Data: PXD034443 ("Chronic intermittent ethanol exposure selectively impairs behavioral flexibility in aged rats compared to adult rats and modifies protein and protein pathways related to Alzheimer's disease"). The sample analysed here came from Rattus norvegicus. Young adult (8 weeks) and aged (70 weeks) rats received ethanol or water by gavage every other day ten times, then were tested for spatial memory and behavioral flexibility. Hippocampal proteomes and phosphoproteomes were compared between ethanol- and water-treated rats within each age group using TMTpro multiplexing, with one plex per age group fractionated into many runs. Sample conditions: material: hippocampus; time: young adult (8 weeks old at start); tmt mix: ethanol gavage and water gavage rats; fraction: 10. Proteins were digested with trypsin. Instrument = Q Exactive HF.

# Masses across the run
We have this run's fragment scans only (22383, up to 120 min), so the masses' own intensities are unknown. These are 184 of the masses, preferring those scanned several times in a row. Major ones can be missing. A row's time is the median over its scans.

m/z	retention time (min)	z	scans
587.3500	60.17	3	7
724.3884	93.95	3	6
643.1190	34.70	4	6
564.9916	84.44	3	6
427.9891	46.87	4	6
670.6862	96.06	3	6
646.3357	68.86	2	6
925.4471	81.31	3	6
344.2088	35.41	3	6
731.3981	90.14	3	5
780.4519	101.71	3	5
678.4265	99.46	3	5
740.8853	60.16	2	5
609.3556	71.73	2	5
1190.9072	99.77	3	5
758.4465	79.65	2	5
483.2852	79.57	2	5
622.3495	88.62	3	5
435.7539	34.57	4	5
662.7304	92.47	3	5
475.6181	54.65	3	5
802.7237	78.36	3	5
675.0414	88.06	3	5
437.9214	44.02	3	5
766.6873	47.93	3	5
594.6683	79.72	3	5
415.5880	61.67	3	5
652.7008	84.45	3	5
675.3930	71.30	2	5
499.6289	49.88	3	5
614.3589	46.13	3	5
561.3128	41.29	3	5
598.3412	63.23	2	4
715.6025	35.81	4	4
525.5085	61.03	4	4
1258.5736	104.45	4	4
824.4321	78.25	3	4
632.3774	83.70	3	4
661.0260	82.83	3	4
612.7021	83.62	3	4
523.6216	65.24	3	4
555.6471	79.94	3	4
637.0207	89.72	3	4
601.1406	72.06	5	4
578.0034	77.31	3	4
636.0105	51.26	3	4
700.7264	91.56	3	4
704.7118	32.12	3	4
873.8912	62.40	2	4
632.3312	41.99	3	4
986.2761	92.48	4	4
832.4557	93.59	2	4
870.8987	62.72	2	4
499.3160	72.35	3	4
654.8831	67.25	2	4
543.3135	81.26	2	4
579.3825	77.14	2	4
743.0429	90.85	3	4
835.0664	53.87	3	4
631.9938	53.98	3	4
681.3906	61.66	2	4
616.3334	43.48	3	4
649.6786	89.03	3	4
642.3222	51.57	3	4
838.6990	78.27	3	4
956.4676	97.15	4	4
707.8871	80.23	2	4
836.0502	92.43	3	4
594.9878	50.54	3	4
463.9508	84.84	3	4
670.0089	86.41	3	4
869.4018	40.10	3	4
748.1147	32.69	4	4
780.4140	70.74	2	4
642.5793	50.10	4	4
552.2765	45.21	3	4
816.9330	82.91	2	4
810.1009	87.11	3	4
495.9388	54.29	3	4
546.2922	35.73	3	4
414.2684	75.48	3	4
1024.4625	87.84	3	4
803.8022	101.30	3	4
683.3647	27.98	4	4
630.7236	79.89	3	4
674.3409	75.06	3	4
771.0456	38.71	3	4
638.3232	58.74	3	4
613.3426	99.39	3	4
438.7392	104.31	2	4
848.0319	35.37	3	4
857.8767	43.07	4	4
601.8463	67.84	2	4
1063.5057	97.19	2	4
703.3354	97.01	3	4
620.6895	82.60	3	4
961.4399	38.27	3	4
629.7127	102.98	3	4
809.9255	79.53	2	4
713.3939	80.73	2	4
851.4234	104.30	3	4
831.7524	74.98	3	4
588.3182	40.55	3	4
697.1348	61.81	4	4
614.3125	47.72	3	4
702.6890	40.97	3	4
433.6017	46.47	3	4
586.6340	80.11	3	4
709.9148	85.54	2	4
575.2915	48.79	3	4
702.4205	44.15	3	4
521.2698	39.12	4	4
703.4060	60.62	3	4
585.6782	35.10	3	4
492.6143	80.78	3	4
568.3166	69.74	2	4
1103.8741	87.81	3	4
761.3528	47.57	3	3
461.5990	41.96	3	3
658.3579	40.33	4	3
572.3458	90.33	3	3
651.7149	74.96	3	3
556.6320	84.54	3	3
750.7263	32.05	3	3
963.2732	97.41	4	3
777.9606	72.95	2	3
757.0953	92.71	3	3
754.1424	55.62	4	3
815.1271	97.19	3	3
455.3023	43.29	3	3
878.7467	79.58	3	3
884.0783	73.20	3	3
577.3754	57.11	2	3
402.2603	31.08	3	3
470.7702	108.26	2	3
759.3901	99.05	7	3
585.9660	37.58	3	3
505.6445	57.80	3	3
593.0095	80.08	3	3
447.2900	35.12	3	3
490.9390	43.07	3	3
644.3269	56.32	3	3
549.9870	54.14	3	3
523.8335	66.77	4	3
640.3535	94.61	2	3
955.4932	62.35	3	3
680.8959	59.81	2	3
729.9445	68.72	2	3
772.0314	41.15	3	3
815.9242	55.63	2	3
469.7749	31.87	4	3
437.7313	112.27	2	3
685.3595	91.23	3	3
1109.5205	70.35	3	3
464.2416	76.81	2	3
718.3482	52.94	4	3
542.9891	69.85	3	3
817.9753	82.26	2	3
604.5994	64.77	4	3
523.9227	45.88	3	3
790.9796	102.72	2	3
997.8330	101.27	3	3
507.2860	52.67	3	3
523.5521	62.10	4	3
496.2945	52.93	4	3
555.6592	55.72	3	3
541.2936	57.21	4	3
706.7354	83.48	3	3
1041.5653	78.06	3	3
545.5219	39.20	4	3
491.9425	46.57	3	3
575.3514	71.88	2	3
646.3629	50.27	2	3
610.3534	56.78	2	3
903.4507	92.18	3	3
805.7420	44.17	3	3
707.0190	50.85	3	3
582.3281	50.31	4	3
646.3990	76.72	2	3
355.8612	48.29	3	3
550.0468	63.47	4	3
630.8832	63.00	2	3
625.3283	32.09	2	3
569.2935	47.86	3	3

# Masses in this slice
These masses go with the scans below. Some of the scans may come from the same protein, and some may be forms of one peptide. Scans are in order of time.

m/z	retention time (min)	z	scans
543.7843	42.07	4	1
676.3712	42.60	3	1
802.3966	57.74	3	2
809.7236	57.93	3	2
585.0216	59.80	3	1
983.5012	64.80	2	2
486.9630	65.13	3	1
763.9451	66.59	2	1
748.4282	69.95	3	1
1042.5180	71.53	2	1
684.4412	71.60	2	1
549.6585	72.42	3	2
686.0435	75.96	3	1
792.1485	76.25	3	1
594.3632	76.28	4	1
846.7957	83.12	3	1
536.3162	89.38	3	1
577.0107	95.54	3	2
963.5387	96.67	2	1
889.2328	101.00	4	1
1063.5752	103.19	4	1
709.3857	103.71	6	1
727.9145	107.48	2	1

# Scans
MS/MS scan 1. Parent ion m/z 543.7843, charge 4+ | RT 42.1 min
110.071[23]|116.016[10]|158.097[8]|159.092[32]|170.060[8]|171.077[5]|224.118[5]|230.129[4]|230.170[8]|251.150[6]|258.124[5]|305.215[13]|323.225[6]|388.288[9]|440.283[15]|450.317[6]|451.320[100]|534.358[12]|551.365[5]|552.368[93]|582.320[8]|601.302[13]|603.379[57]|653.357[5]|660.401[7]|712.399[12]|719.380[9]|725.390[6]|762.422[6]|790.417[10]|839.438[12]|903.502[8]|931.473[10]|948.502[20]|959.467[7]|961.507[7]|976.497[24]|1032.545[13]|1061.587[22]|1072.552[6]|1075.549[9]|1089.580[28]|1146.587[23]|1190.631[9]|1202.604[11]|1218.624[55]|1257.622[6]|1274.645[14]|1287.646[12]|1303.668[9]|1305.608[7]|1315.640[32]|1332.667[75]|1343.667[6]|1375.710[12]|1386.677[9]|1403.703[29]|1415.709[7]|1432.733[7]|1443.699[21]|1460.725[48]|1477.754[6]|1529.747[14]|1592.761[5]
What each peak is:
451.320	y1
552.368	y2
712.399	y3
839.438	b4
976.497	b5
1089.580	b6
1218.624	b7
1332.667	b8
1403.703	b9
1460.725	b10
534.358	y2-H2O
959.467	b5-NH3
1072.552	b6-NH3
601.302	b7-NH3++
1315.640	b8-NH3
1386.677	b9-NH3
1443.699	b10-NH3
948.502	a5
1061.587	a6
1190.631	a7
1375.710	a9
1432.733	a10
251.150	int HL
110.071	H immonium
159.092	W immonium
305.215	tag ion
Candidate peptides:
1. (+304.21)-WANYHLENAGC(+57.02)TK(+304.21): 0.99
Protein: Lymphocyte cytosolic protein 1 (Lcp1, A0A8I6G984)

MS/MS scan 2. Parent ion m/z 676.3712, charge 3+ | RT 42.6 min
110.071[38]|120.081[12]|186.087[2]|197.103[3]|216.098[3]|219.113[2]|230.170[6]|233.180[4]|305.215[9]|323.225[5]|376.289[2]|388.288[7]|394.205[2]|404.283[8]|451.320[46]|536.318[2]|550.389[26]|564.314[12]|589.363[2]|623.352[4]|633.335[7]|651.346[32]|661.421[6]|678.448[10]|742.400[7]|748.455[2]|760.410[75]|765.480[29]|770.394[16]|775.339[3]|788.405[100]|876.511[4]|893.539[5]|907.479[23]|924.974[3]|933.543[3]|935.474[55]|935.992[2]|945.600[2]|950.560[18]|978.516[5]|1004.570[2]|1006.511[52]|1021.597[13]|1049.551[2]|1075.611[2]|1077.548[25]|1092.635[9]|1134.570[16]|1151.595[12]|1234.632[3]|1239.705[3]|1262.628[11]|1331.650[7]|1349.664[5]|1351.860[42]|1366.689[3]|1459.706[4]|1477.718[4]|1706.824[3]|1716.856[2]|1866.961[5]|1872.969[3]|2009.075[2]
What each peak is:
451.320	y1
550.389	y2
678.448	y3
765.480	y4
893.539	y5
950.560	y6
1021.597	y7
1092.635	y8
1239.705	y9
404.283	b1
564.314	b2
651.346	b3
788.405	b4
935.474	b5
1006.511	b6
1077.548	b7
1134.570	b8
1262.628	b9
1349.664	b10
1477.718	b11
661.421	y3-NH3
748.455	y4-NH3
876.511	y5-NH3
1004.570	y7-NH3
1075.611	y8-NH3
633.335	b3-H2O
770.394	b4-H2O
1331.650	b10-H2O
1459.706	b11-H2O
376.289	a1
536.318	a2
623.352	a3
760.410	a4
907.479	a5
978.516	a6
1049.551	a7
1234.632	a9
186.087	int GQ
216.098	int QS
219.113	int FA
110.071	H immonium
120.081	F immonium
305.215	tag ion
Candidate peptides:
1. (+304.21)-VC(+57.02)SHFAAGQSQVK(+304.21): 0.99
Protein: Synaptojanin-1 (Synj1, Q62910)

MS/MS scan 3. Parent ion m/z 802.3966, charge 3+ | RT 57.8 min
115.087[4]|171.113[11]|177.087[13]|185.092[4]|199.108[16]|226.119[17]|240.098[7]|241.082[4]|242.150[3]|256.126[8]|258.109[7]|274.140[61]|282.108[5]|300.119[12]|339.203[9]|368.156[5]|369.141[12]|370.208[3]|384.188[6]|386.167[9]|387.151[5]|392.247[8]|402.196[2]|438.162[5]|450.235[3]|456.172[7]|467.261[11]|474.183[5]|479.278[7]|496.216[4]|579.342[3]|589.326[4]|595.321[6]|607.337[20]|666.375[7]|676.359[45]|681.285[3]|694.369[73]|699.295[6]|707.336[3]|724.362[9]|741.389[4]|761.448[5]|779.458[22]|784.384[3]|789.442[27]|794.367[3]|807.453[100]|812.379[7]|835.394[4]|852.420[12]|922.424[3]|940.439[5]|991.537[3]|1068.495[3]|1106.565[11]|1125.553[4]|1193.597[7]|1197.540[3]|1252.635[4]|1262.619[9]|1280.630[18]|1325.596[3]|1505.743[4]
What each peak is:
177.087	y2
274.140	y3
402.196	y4
1125.553	y10
392.247	b1
479.278	b2
607.337	b3
694.369	b4
807.453	b5
991.537	b7
1106.565	b8
1193.597	b9
1280.630	b10
1505.743	b12
256.126	y3-H2O
384.188	y4-H2O
589.326	b3-H2O
676.359	b4-H2O
789.442	b5-H2O
1262.619	b10-H2O
579.342	a3
666.375	a4
779.458	a5
1252.635	a10
171.113	int PT-CO
185.092	int PS
199.108	int PT
226.119	int PQ
240.098	int QE-H2O
242.150	int QL
258.109	int QE
282.108	int PSD-H2O
300.119	int PSD
339.203	int PQL
368.156	int QQE-H2O
370.208	int QLQ
386.167	int QQE
387.151	int PSDS
467.261	int PQLQ
474.183	int PSDSS
595.321	int PQLQQ
724.362	int PQLQQE
Candidate peptides:
1. (+304.21)-SSQSLPSDSSPQLQQEQPTG: 0.99
Protein: Synaptojanin-1 (Synj1, Q62910)

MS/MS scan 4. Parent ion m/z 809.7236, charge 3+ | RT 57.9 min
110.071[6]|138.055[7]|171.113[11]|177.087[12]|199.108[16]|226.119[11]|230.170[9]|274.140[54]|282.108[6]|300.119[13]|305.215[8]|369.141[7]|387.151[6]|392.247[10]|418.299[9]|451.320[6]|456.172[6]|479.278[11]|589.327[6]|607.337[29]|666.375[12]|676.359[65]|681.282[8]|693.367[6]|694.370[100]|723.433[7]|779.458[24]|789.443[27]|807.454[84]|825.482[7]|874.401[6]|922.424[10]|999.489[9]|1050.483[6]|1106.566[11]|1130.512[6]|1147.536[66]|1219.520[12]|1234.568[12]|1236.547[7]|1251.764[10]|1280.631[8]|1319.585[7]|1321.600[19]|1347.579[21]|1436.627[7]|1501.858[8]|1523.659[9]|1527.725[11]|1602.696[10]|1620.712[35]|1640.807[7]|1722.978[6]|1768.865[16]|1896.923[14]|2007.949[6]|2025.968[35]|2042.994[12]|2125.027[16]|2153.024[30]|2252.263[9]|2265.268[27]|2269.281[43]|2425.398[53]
What each peak is: no assignments
Candidate peptides: no reliable match

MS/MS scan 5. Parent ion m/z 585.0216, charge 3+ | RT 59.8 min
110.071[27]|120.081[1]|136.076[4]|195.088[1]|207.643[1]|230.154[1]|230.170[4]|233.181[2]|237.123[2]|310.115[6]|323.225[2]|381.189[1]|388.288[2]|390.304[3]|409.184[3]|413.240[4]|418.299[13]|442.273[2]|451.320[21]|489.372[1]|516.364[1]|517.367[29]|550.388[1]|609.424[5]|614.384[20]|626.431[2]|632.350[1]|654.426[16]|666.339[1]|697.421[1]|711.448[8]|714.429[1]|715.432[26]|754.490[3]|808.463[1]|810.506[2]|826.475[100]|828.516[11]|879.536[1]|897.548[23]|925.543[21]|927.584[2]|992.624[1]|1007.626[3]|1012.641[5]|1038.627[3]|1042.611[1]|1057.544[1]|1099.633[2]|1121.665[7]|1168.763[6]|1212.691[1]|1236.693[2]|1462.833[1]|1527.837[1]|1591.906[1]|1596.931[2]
What each peak is:
451.320	y1
614.384	y2
715.432	y3
828.516	y4
927.584	y5
1042.611	y6
1099.633	y7
1236.693	y8
418.299	b1
517.367	b2
654.426	b3
711.448	b4
826.475	b5
925.543	b6
1038.627	b7
697.421	y3-H2O
810.506	y4-H2O
808.463	b5-H2O
1121.665	b8-H2O
390.304	a1
489.372	a2
626.431	a3
897.548	a6
195.088	int HG
310.115	int HGD
409.184	int VHGD
110.071	H immonium
136.076	Y immonium
Candidate peptides:
1. (+304.21)-IVHGDVLTYK(+304.21): 0.99
Protein: Dimethyladenosine transferase 1, mitochondrial (Tfb1m, Q811P6)

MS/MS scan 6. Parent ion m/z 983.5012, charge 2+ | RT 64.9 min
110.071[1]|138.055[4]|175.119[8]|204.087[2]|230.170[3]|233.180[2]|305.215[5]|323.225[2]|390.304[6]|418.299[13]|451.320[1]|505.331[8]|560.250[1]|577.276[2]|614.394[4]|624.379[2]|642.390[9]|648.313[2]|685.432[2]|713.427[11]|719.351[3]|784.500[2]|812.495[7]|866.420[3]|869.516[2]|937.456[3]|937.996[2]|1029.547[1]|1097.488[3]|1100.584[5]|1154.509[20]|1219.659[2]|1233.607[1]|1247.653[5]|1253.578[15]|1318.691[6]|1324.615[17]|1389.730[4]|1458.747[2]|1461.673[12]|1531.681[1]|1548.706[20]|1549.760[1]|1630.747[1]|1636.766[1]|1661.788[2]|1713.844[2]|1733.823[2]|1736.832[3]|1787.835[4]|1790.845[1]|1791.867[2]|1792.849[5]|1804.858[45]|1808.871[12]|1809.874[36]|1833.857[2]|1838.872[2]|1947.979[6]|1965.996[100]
What each peak is:
175.119	y1
577.276	y4
648.313	y5
719.351	y6
866.420	y7
937.456	y8
1097.488	y9
1154.509	y10
1253.578	y11
1324.615	y12
1461.673	y13
1548.706	y14
418.299	b1
505.331	b2
642.390	b3
713.427	b4
812.495	b5
869.516	b6
1029.547	b7
1100.584	b8
1247.653	b9
1318.691	b10
1389.730	b11
1549.760	b12
560.250	y4-NH3
1531.681	y14-NH3
624.379	b3-H2O
390.304	a1
614.394	a3
685.432	a4
784.500	a5
1219.659	a9
1965.996	prec
110.071	H immonium
305.215	tag ion
Candidate peptides:
1. (+304.21)-LSHAVGC(+57.02)AFAAC(+57.02)LER: 0.99
Protein: Protein numb homolog (Numb, Q2LC84) (or a close relative)

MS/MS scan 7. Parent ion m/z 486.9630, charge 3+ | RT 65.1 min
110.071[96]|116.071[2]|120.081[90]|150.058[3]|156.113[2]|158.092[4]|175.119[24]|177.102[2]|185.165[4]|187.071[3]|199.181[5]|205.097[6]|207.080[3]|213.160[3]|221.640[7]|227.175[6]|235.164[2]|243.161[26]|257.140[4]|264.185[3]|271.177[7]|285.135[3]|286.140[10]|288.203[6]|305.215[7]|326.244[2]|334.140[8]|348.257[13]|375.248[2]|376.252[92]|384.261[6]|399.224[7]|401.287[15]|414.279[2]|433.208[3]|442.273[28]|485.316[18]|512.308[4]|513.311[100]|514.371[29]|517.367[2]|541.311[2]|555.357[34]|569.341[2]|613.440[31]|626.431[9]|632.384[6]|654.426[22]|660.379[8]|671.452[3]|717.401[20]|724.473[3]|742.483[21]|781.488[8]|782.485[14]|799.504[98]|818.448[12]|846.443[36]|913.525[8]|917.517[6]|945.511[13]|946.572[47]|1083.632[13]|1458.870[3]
What each peak is:
175.119	y1
288.203	y2
401.287	y3
514.371	y4
613.440	y5
742.483	y6
799.504	y7
946.572	y8
1083.632	y9
376.252	b1
513.311	b2
660.379	b3
717.401	b4
846.443	b5
945.511	b6
158.092	y1-NH3
271.177	y2-NH3
384.261	y3-NH3
724.473	y6-H2O
781.488	y7-H2O
782.485	y7-NH3
348.257	a1
485.316	a2
632.384	a3
818.448	a5
917.517	a6
1458.870	prec
177.102	int FG-CO
185.165	int VI-CO
187.071	int GE
199.181	int IL-CO
205.097	int FG
213.160	int VI
227.175	int IL
257.140	int HF-CO
285.135	int HF
286.140	int GEV
326.244	int VIL
334.140	int FGE
399.224	int GEVI
433.208	int FGEV
110.071	H immonium
120.081	F immonium
305.215	tag ion
Candidate peptides:
1. (+304.21)-AHFGEVILIR: 0.99
Protein: Synaptojanin-1 (Synj1, Q62910)

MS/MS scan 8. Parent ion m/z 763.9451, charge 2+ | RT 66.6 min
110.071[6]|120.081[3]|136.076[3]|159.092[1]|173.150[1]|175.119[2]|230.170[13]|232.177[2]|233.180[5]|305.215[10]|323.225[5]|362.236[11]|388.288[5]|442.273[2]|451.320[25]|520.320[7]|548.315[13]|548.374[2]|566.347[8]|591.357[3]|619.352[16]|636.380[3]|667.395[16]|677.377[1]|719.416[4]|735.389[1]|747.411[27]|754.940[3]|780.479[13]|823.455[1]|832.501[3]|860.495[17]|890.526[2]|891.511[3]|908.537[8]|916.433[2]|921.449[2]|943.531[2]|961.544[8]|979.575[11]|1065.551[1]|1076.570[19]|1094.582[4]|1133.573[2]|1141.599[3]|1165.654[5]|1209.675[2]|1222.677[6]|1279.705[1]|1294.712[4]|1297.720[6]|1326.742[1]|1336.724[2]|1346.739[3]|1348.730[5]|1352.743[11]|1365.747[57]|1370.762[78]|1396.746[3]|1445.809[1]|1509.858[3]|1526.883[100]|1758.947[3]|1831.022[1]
What each peak is:
451.320	y1
566.347	y2
667.395	y3
780.479	y4
908.537	y5
979.575	y6
1165.654	y7
362.236	b1
548.315	b2
619.352	b3
747.411	b4
860.495	b5
961.544	b6
1076.570	b7
890.526	y5-H2O
891.511	y5-NH3
943.531	b6-H2O
520.320	a2
591.357	a3
719.416	a4
832.501	a5
754.940	prec-H2O++
1526.883	prec
159.092	W immonium
305.215	tag ion
Candidate peptides:
1. (+304.21)-GWAQLTDK(+304.21): 0.99
Protein: U5 small nuclear ribonucleoprotein 200 kDa helicase (Snrnp200, F1LNJ2)

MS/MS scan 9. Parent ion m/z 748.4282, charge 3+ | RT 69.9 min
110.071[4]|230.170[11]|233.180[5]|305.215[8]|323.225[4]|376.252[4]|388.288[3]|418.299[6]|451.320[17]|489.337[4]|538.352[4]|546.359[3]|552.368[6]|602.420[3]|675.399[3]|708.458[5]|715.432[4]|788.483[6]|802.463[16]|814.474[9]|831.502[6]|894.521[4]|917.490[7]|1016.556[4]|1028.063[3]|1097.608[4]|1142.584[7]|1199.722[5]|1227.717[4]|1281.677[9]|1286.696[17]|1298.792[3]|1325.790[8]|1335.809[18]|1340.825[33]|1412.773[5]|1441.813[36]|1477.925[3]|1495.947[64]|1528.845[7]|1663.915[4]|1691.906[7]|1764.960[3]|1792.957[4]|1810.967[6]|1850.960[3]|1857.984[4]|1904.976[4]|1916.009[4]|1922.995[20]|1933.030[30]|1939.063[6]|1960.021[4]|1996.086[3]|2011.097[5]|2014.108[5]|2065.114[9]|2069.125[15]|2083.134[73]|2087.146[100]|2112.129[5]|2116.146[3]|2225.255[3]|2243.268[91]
What each peak is:
451.320	y1
552.368	y2
715.432	y3
802.463	y4
917.490	y5
1016.556	y6
1412.773	y9
418.299	b1
546.359	b2
675.399	b3
831.502	b4
1227.717	b7
1441.813	b9
1528.845	b10
1691.906	b11
1792.957	b12
814.474	b4-NH3
1097.608	b6-NH3
1199.722	a7
1663.915	a11
1764.960	a12
2243.268	prec
305.215	tag ion
Candidate peptides:
1. (+304.21)-LQERPWLVDSYTK(+304.21): 0.99
Protein: 4'-phosphopantetheine phosphatase (Pank4, Q923S8)

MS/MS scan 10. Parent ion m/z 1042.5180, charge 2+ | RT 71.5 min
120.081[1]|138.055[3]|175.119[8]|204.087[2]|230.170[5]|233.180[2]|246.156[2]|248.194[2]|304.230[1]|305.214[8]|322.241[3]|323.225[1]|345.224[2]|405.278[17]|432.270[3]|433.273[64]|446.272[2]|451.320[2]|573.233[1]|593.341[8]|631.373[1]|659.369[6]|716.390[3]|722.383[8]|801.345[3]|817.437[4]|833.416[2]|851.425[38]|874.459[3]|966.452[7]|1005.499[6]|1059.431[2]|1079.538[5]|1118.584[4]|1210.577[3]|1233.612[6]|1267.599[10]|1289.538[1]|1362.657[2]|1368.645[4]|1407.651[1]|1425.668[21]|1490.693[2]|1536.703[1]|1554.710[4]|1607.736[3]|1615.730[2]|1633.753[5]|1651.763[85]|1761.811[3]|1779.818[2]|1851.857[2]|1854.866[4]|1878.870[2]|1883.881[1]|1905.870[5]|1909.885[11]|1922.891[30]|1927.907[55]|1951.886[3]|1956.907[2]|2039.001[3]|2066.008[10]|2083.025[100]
What each peak is:
175.119	y1
246.156	y2
345.224	y3
446.272	y4
593.341	y5
722.383	y6
851.425	y7
966.452	y8
1079.538	y9
1210.577	y10
1267.599	y11
1368.645	y12
1425.668	y13
1554.710	y14
1651.763	y15
433.273	b1
659.369	b3
716.390	b4
817.437	b5
874.459	b6
1005.499	b7
1118.584	b8
1233.612	b9
1362.657	b10
833.416	y7-H2O
1407.651	y13-H2O
1536.703	y14-H2O
1633.753	y15-H2O
405.278	a1
631.373	a3
573.233	int PEGTGM
120.081	F immonium
305.214	tag ion
Candidate peptides:
1. (+304.21)-QPEGTGMIDEEFTVAR: 0.99
Protein: Kinesin-1 heavy chain (Kif5b, Q2PQA9)

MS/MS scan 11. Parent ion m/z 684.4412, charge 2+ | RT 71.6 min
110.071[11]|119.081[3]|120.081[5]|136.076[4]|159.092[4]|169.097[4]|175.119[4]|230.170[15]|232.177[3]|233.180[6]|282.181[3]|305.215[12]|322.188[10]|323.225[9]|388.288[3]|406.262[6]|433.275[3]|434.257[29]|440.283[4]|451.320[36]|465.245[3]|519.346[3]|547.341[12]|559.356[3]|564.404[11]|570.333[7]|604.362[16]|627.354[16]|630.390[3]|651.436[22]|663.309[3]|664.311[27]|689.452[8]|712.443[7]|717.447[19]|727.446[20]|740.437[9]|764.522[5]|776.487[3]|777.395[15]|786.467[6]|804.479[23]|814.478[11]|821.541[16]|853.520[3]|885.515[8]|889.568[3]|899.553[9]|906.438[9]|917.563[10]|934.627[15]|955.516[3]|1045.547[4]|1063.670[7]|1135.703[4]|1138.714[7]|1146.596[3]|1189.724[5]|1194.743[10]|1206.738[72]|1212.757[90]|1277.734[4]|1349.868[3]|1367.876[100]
What each peak is:
451.320	y1
564.404	y2
651.436	y3
764.522	y4
821.541	y5
934.627	y6
434.257	b1
547.341	b2
604.362	b3
717.447	b4
804.479	b5
917.563	b6
786.467	b5-H2O
899.553	b6-H2O
406.262	a1
519.346	a2
689.452	a4
776.487	a5
889.568	a6
1367.876	prec
305.215	tag ion
Candidate peptides:
1. (+304.21)-ELGLSIK(+304.21): 0.50
2. (+304.21)-ELGISLK(+304.21): 0.50
Mass alone cannot separate the I and L versions.
Protein: Glutamate receptor ionotropic, kainate 1 (Grik1, P22756) (or a close relative)

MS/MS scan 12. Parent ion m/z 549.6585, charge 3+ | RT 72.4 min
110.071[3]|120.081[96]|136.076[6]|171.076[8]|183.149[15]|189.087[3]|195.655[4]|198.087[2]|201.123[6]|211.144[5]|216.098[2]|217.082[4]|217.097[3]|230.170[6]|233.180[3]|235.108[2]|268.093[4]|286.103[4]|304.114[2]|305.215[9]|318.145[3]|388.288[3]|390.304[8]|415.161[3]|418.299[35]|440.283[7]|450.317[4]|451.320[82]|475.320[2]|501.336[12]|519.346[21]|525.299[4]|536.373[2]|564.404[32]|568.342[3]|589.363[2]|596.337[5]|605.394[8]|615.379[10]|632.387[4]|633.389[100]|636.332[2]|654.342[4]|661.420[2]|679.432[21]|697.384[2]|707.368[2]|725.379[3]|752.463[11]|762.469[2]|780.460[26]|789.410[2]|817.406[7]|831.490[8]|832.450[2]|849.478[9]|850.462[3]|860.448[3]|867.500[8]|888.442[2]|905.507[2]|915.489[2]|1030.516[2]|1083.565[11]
What each peak is:
451.320	y1
564.404	y2
679.432	y3
418.299	b1
519.346	b2
633.389	b3
780.460	b4
1083.565	b7
661.420	y3-H2O
762.469	y4-H2O
501.336	b2-H2O
615.379	b3-H2O
849.478	b5-H2O
850.462	b5-NH3
390.304	a1
605.394	a3
752.463	a4
171.076	int ST-H2O
189.087	int ST
198.087	int TN-H2O
216.098	int TN
217.082	int TD
217.097	int FS-H2O
235.108	int FS
286.103	int STD-H2O
304.114	int STD
120.081	F immonium
305.215	tag ion
Candidate peptides:
1. (+304.21)-ITNFSTDIK(+304.21): 0.99
Protein: Lymphocyte cytosolic protein 1 (Lcp1, A0A8I6G984)

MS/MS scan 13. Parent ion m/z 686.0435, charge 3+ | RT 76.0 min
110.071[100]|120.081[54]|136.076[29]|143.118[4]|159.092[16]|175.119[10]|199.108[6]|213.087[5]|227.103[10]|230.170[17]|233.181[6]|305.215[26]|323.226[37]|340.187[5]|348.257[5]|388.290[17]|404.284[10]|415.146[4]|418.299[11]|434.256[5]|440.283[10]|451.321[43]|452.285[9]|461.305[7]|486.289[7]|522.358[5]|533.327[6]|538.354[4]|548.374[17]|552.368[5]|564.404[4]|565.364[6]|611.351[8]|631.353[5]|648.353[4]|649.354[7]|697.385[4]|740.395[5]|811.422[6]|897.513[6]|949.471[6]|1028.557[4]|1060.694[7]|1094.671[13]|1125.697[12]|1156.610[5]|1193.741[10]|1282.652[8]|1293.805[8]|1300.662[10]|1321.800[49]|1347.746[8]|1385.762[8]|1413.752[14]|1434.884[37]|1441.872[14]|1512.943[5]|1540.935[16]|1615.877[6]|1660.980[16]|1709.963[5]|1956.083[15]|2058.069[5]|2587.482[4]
What each peak is: no assignments
Candidate peptides: unknown

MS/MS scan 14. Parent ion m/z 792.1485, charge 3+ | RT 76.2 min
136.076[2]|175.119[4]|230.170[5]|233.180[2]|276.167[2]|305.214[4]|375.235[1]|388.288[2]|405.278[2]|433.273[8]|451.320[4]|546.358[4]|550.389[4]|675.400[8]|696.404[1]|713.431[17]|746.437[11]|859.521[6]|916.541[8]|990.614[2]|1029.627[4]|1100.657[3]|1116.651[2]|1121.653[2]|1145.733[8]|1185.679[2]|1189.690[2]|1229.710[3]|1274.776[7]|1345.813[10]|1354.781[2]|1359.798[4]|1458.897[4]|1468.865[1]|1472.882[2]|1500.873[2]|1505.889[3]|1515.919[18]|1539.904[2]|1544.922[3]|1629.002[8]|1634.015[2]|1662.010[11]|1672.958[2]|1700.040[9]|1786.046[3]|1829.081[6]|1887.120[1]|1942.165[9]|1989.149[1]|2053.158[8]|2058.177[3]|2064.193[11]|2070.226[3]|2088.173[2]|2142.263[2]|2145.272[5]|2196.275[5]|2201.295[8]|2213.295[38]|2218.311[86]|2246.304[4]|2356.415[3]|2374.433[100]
What each peak is:
175.119	y1
276.167	y2
375.235	y3
713.431	y6
1145.733	y7
1274.776	y8
1345.813	y9
1458.897	y10
1515.919	y11
1629.002	y12
1700.040	y13
1829.081	y14
1942.165	y15
433.273	b1
546.358	b2
675.400	b3
746.437	b4
859.521	b5
916.541	b6
1029.627	b7
1100.657	b8
1229.710	b9
1662.010	b10
1887.120	b12
696.404	y6-NH3
405.278	a1
1634.015	a10
2374.433	prec
305.214	tag ion
Candidate peptides:
1. (+304.21)-QLEALGLAEK(+304.21)PQLVTR: 0.99
Protein: Synaptojanin-1 (Synj1, Q62910)

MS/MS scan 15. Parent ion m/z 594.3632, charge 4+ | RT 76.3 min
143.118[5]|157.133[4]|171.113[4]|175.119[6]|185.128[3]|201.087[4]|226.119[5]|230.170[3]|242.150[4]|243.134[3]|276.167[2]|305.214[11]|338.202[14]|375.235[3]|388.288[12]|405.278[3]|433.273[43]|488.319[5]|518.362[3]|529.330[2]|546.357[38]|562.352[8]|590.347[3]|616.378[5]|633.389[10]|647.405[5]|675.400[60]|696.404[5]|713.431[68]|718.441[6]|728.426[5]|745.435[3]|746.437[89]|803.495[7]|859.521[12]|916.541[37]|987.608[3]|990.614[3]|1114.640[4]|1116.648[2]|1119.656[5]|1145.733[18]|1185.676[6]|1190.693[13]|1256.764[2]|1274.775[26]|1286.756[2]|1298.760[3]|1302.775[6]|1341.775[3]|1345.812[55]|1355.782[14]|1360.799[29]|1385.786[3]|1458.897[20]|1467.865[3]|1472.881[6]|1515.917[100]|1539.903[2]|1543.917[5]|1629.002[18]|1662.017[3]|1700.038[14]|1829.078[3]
Same neutral mass as scan 14, at another charge and at about the same time. Shared peaks include that scan's y7, y8, y9, y10, y11, y12, y13 and y14.
What each peak is:
175.119	y1
276.167	y2
375.235	y3
488.319	y4
616.378	y5
713.431	y6
1145.733	y7
1274.775	y8
1345.812	y9
1458.897	y10
1515.917	y11
1629.002	y12
1700.038	y13
1829.078	y14
433.273	b1
546.357	b2
675.400	b3
746.437	b4
859.521	b5
916.541	b6
1662.017	b10
696.404	y6-NH3
1256.764	y8-H2O
529.330	b2-NH3
728.426	b4-H2O
405.278	a1
518.362	a2
647.405	a3
718.441	a4
143.118	int LG-CO
157.133	int AL-CO
171.113	int LG
185.128	int AL
201.087	int EA
226.119	int PQ
242.150	int QL
243.134	int LE
562.352	int EK(+304.21)
633.389	int AEK(+304.21)
305.214	tag ion
Candidate peptides:
1. (+304.21)-QLEALGLAEK(+304.21)PQLVTR: 0.99
Protein: Synaptojanin-1 (Synj1, Q62910)

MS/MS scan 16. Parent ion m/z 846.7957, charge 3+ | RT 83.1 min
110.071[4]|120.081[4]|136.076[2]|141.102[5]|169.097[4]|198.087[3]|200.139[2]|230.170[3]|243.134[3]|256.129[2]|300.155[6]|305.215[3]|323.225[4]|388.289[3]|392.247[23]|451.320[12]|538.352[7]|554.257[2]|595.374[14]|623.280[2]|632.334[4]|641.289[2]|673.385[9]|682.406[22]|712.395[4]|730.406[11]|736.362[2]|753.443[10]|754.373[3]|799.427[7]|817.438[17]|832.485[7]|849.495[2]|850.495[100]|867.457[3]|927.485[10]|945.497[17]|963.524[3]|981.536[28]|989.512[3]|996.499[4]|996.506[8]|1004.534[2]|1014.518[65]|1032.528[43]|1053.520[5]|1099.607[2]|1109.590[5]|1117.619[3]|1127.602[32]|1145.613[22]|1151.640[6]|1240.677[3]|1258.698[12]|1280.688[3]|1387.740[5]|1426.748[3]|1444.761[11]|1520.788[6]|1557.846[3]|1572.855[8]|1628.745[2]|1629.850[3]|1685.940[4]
What each peak is:
451.320	y1
538.352	y2
595.374	y3
682.406	y4
753.443	y5
850.495	y6
981.536	y7
1151.640	y9
1280.688	y10
392.247	b1
673.385	b4
730.406	b5
817.438	b6
945.497	b7
1032.528	b8
1145.613	b9
1258.698	b10
1387.740	b11
1444.761	b12
1557.846	b13
832.485	y6-H2O
963.524	y7-H2O
632.334	y10-NH3++
712.395	b5-H2O
799.427	b6-H2O
927.485	b7-H2O
1014.518	b8-H2O
1127.602	b9-H2O
1240.677	b10-H2O
1426.748	b12-H2O
1004.534	a8
1117.619	a9
141.102	int PA-CO
169.097	int PA
243.134	int LE
256.129	int PAS
300.155	int LEG
554.257	int PPSGSQ
305.215	tag ion
Candidate peptides:
1. (+304.21)-SPPSGSQSLLEGIMPASGSK(+304.21): 0.99
Protein: Tankyrase 1 binding protein 1 (Tnks1bp1, D3ZF26)

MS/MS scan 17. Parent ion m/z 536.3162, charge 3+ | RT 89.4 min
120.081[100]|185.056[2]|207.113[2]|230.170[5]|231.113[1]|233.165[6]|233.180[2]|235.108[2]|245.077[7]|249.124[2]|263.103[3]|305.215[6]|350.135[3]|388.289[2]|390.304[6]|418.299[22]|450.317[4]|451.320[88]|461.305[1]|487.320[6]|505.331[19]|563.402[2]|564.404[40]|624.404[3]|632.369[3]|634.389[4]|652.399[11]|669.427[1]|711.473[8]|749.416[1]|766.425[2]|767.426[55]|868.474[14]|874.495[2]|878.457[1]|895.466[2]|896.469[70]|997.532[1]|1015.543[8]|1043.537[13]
What each peak is:
451.320	y1
564.404	y2
711.473	y3
418.299	b1
505.331	b2
652.399	b3
767.426	b4
896.469	b5
1043.537	b6
487.320	b2-H2O
634.389	b3-H2O
749.416	b4-H2O
878.457	b5-H2O
390.304	a1
624.404	a3
868.474	a5
1015.543	a6
207.113	int SF-CO
235.108	int SF
245.077	int DE
263.103	int FD
350.135	int SFD
120.081	F immonium
305.215	tag ion
Candidate peptides:
1. (+304.21)-ISFDEFIK(+304.21): 0.99
Protein: Lymphocyte cytosolic protein 1 (Lcp1, A0A8I6G984)

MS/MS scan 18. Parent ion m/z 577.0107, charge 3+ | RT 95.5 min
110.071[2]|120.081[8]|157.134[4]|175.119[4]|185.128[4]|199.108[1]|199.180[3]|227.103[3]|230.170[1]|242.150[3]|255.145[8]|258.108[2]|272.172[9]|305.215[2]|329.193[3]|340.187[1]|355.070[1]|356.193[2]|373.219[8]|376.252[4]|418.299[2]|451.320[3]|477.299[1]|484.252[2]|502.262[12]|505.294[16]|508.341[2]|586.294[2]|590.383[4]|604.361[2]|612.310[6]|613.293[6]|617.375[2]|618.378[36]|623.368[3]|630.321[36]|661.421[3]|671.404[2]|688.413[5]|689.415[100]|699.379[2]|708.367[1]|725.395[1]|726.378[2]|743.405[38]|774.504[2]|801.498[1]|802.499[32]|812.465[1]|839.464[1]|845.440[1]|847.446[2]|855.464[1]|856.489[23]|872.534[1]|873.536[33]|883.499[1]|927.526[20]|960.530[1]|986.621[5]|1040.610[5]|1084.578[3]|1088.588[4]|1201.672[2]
What each peak is:
175.119	y1
272.172	y2
373.219	y3
502.262	y4
630.321	y5
743.405	y6
856.489	y7
927.526	y8
1040.610	y9
376.252	b1
505.294	b2
618.378	b3
689.415	b4
802.499	b5
873.536	b6
986.621	b7
255.145	y2-NH3
356.193	y3-NH3
484.252	y4-H2O
612.310	y5-H2O
613.293	y5-NH3
725.395	y6-H2O
726.378	y6-NH3
839.464	y7-NH3
604.361	y11-NH3++
671.404	b4-H2O
477.299	a2
590.383	a3
661.421	a4
774.504	a5
157.134	int LA-CO
185.128	int LA
199.108	int TP
242.150	int LQ
258.108	int QE
305.215	tag ion
Candidate peptides:
1. (+304.21)-AELALALLQETPR: 0.99
Protein: RBR-type E3 ubiquitin transferase (Rnf31, E9PU29)

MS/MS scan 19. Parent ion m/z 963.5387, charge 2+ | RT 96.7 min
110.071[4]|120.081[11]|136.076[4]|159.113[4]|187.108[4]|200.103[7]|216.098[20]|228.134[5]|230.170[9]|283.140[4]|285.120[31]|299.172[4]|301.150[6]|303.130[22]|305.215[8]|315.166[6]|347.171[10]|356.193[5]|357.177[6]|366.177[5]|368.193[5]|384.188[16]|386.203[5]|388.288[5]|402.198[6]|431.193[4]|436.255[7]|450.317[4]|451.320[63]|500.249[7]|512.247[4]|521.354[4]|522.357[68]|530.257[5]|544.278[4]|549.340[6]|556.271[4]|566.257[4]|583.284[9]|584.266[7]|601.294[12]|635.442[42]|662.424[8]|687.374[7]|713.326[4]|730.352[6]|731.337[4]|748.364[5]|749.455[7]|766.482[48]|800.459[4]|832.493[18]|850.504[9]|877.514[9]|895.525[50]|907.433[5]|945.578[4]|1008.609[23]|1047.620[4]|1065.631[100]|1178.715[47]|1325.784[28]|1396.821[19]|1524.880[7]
What each peak is:
451.320	y1
522.357	y2
635.442	y3
766.482	y4
895.525	y5
1008.609	y6
1065.631	y7
1178.715	y8
1325.784	y9
1396.821	y10
1524.880	y11
216.098	b2
303.130	b3
402.198	b4
530.257	b5
601.294	b6
748.364	b7
749.455	y4-NH3
877.514	y5-H2O
1047.620	y7-H2O
285.120	b3-H2O
384.188	b4-H2O
512.247	b5-H2O
583.284	b6-H2O
584.266	b6-NH3
730.352	b7-H2O
731.337	b7-NH3
159.113	int SV-CO
187.108	int SV
200.103	int QA
228.134	int VQ
283.140	int NSV-H2O
299.172	int VQA
301.150	int NSV
315.166	int SVQ
347.171	int QAF
386.203	int SVQA
431.193	int GLEM
120.081	F immonium
305.215	tag ion
Candidate peptides:
1. TNSVQAFLGLEMLAK(+304.21): 0.99
Protein: Synaptojanin-1 (Synj1, Q62910)

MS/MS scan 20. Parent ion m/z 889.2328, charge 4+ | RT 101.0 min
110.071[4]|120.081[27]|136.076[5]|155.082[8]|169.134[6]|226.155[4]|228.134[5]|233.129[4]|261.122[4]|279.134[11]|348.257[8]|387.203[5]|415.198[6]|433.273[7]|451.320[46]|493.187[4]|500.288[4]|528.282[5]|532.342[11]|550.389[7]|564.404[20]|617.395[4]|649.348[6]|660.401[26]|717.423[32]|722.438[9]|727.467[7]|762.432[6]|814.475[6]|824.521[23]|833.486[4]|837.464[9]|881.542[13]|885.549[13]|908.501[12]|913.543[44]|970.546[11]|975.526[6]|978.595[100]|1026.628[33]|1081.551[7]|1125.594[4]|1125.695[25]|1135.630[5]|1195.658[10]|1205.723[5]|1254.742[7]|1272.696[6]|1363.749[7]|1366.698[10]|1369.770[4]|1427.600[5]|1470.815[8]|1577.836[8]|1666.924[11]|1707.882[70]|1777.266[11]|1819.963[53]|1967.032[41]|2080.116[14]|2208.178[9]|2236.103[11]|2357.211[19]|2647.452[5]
What each peak is:
451.320	y1
564.404	y2
727.467	y3
824.521	y4
881.542	y5
978.595	y6
1205.723	y9
433.273	b1
532.342	b2
660.401	b3
717.423	b4
814.475	b5
913.543	b6
1026.628	b7
1125.695	b8
1254.742	b9
1369.770	b10
1470.815	b11
2236.103	b17
885.549	a6
155.082	int GP
228.134	int VQ
233.129	int PY-CO
261.122	int PY
415.198	int PGPY
493.187	int C(+57.02)FNA
528.282	int PGPYI
120.081	F immonium
136.076	Y immonium
Candidate peptides:
1. (+304.21)-QVQGPVLVEDTC(+57.02)LC(+57.02)FNALGGLPGPYIK(+304.21): 0.99
Protein: Inosine triphosphate pyrophosphatase (Itpa, D3ZW55)

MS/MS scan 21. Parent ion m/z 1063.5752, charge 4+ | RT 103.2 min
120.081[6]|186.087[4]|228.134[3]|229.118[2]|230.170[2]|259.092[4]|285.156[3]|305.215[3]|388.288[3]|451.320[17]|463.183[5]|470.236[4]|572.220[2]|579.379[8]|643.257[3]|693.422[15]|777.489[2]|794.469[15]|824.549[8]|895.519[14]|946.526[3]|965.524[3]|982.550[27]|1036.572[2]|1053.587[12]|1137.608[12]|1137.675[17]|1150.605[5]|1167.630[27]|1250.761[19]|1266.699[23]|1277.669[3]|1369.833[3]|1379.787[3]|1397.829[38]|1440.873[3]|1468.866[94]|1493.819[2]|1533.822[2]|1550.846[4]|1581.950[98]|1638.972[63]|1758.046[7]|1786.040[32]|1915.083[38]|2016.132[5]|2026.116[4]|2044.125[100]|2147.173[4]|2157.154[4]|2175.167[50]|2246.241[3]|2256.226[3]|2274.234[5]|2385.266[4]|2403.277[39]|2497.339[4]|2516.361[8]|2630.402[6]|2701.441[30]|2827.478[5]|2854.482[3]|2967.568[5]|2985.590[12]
What each peak is:
451.320	y1
579.379	y2
693.422	y3
794.469	y4
895.519	y5
982.550	y6
1053.587	y7
1167.630	y8
1266.699	y9
1379.787	y10
1493.819	y11
1550.846	y12
2854.482	y24
824.549	b2
1137.675	b5
1250.761	b6
1397.829	b7
1468.866	b8
1581.950	b9
1638.972	b10
1786.040	b11
1915.083	b12
2044.125	b13
2175.167	b14
2274.234	b15
2403.277	b16
2516.361	b17
2630.402	b18
2701.441	b19
2985.590	b22
965.524	y6-NH3
1150.605	y8-NH3
1533.822	y12-NH3
2026.116	b13-H2O
2157.154	b14-H2O
2256.226	b15-H2O
2385.266	b16-H2O
2967.568	b22-H2O
1369.833	a7
1440.873	a8
1758.046	a11
2016.132	a13
2147.173	a14
2246.241	a15
186.087	int NA
228.134	int LN
229.118	int DI
259.092	int EE
285.156	int GNI
463.183	int GFEE
120.081	F immonium
305.215	tag ion
Candidate peptides:
1. (+304.21)-SK(+304.21)PTDIFAIGFEEMVELNAGNIVNASTTNQK(+304.21): 0.98
Protein: Synaptojanin-1 (Synj1, Q62910)

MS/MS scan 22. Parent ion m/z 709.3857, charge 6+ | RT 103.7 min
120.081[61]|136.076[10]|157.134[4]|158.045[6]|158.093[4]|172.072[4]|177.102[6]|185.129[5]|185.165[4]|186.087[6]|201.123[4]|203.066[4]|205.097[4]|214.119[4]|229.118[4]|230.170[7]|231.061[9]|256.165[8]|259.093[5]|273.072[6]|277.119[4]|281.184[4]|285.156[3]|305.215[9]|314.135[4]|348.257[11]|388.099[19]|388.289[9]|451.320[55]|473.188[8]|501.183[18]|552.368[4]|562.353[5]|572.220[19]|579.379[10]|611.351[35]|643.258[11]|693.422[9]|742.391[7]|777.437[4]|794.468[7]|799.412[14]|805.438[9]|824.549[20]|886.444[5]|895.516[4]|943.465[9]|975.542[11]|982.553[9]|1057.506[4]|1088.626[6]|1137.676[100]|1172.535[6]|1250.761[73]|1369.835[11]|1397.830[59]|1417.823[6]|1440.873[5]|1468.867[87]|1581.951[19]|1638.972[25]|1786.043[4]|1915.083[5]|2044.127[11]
Same neutral mass as scan 21, in a different charge state. The peaks in common include scan 21's b12, b13, y1, y2, y3, y4, y5 and y6.
What each peak is:
451.320	y1
579.379	y2
693.422	y3
794.468	y4
895.516	y5
982.553	y6
824.549	b2
1137.676	b5
1250.761	b6
1397.830	b7
1468.867	b8
1581.951	b9
1638.972	b10
1786.043	b11
1915.083	b12
2044.127	b13
562.353	y2-NH3
777.437	y4-NH3
1369.835	a7
1440.873	a8
157.134	int AI-CO
158.093	int NA-CO
172.072	int GN
177.102	int GF-CO
185.129	int AI
186.087	int NA
201.123	int DI-CO
205.097	int GF
214.119	int VN
229.118	int DI
259.093	int EE
277.119	int FE
285.156	int GNI
314.135	int PTD
120.081	F immonium
305.215	tag ion
Candidate peptides:
1. (+304.21)-SK(+304.21)PTDIFAIGFEEMVELNAGNIVNASTTNQK(+304.21): 0.99
Protein: Synaptojanin-1 (Synj1, Q62910)

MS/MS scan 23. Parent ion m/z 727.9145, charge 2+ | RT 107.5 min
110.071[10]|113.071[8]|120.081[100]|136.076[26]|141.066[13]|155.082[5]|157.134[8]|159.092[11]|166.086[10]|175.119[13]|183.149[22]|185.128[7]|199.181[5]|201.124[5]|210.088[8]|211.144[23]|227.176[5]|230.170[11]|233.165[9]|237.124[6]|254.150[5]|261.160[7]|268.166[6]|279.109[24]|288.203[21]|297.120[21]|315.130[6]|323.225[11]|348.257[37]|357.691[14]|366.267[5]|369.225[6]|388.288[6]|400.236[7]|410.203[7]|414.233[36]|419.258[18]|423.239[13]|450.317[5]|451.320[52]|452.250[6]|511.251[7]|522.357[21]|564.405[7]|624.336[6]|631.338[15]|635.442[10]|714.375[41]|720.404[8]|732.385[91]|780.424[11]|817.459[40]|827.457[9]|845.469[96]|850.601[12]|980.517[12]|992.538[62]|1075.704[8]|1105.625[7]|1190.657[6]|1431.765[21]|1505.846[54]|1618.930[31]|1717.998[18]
What each peak is:
166.086	y1
237.124	y2
419.258	b1
631.338	b3
732.385	b4
845.469	b5
992.538	b6
1105.625	b7
714.375	b4-H2O
827.457	b5-H2O
120.081	F immonium
Candidate peptides:
1. (+304.21)-NPDTIFILAF: 0.99
Protein: IQ motif and SEC7 domain-containing protein 1 (Iqsec1, A0A0G2JUG7) (or a close relative)

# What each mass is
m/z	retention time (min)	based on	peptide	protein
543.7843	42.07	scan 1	(+304.21)-WANYHLENAGC(+57.02)TK(+304.21)	Lcp1
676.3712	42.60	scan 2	(+304.21)-VC(+57.02)SHFAAGQSQVK(+304.21)	Synj1
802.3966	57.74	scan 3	(+304.21)-SSQSLPSDSSPQLQQEQPTG	Synj1
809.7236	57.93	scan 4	not assigned	-
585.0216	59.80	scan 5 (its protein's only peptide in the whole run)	(+304.21)-IVHGDVLTYK(+304.21)	Tfb1m (rests on one peptide)
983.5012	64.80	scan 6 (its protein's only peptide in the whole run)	(+304.21)-LSHAVGC(+57.02)AFAAC(+57.02)LER	Numb (or a close relative) (rests on one peptide)
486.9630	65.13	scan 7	(+304.21)-AHFGEVILIR	Synj1
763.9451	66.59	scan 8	(+304.21)-GWAQLTDK(+304.21)	Snrnp200
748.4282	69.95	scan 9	(+304.21)-LQERPWLVDSYTK(+304.21)	Pank4
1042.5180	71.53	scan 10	(+304.21)-QPEGTGMIDEEFTVAR	Kif5b
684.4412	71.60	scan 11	(+304.21)-ELGLSIK(+304.21) (I or L uncertain)	Grik1 (or a close relative)
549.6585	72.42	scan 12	(+304.21)-ITNFSTDIK(+304.21)	Lcp1
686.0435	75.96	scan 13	not assigned	-
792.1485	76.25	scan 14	(+304.21)-QLEALGLAEK(+304.21)PQLVTR	Synj1
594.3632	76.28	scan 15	(+304.21)-QLEALGLAEK(+304.21)PQLVTR	Synj1
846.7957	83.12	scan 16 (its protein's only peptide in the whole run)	(+304.21)-SPPSGSQSLLEGIMPASGSK(+304.21)	Tnks1bp1 (rests on one peptide)
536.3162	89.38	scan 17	(+304.21)-ISFDEFIK(+304.21)	Lcp1
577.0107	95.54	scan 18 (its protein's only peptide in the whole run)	(+304.21)-AELALALLQETPR	Rnf31 (rests on one peptide)
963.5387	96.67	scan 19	TNSVQAFLGLEMLAK(+304.21)	Synj1
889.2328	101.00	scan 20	(+304.21)-QVQGPVLVEDTC(+57.02)LC(+57.02)FNALGGLPGPYIK(+304.21)	Itpa
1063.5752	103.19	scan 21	(+304.21)-SK(+304.21)PTDIFAIGFEEMVELNAGNIVNASTTNQK(+304.21)	Synj1
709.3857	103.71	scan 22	(+304.21)-SK(+304.21)PTDIFAIGFEEMVELNAGNIVNASTTNQK(+304.21)	Synj1
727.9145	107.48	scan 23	(+304.21)-NPDTIFILAF	Iqsec1 (or a close relative)

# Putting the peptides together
- Scans 1, 12 and 17: 3 peptides of Lymphocyte cytosolic protein 1 (Lcp1, A0A8I6G984). These scans cover residues 161-168 and 365-386 of its 719 residues.
- Scans 2, 3, 7, 14, 15, 19, 21 and 22: 6 peptides of Synaptojanin-1 (Synj1, Q62910). These scans cover residues 390-420, 579-609, 686-698, 923-932 and 1289-1308 of its 1574 residues.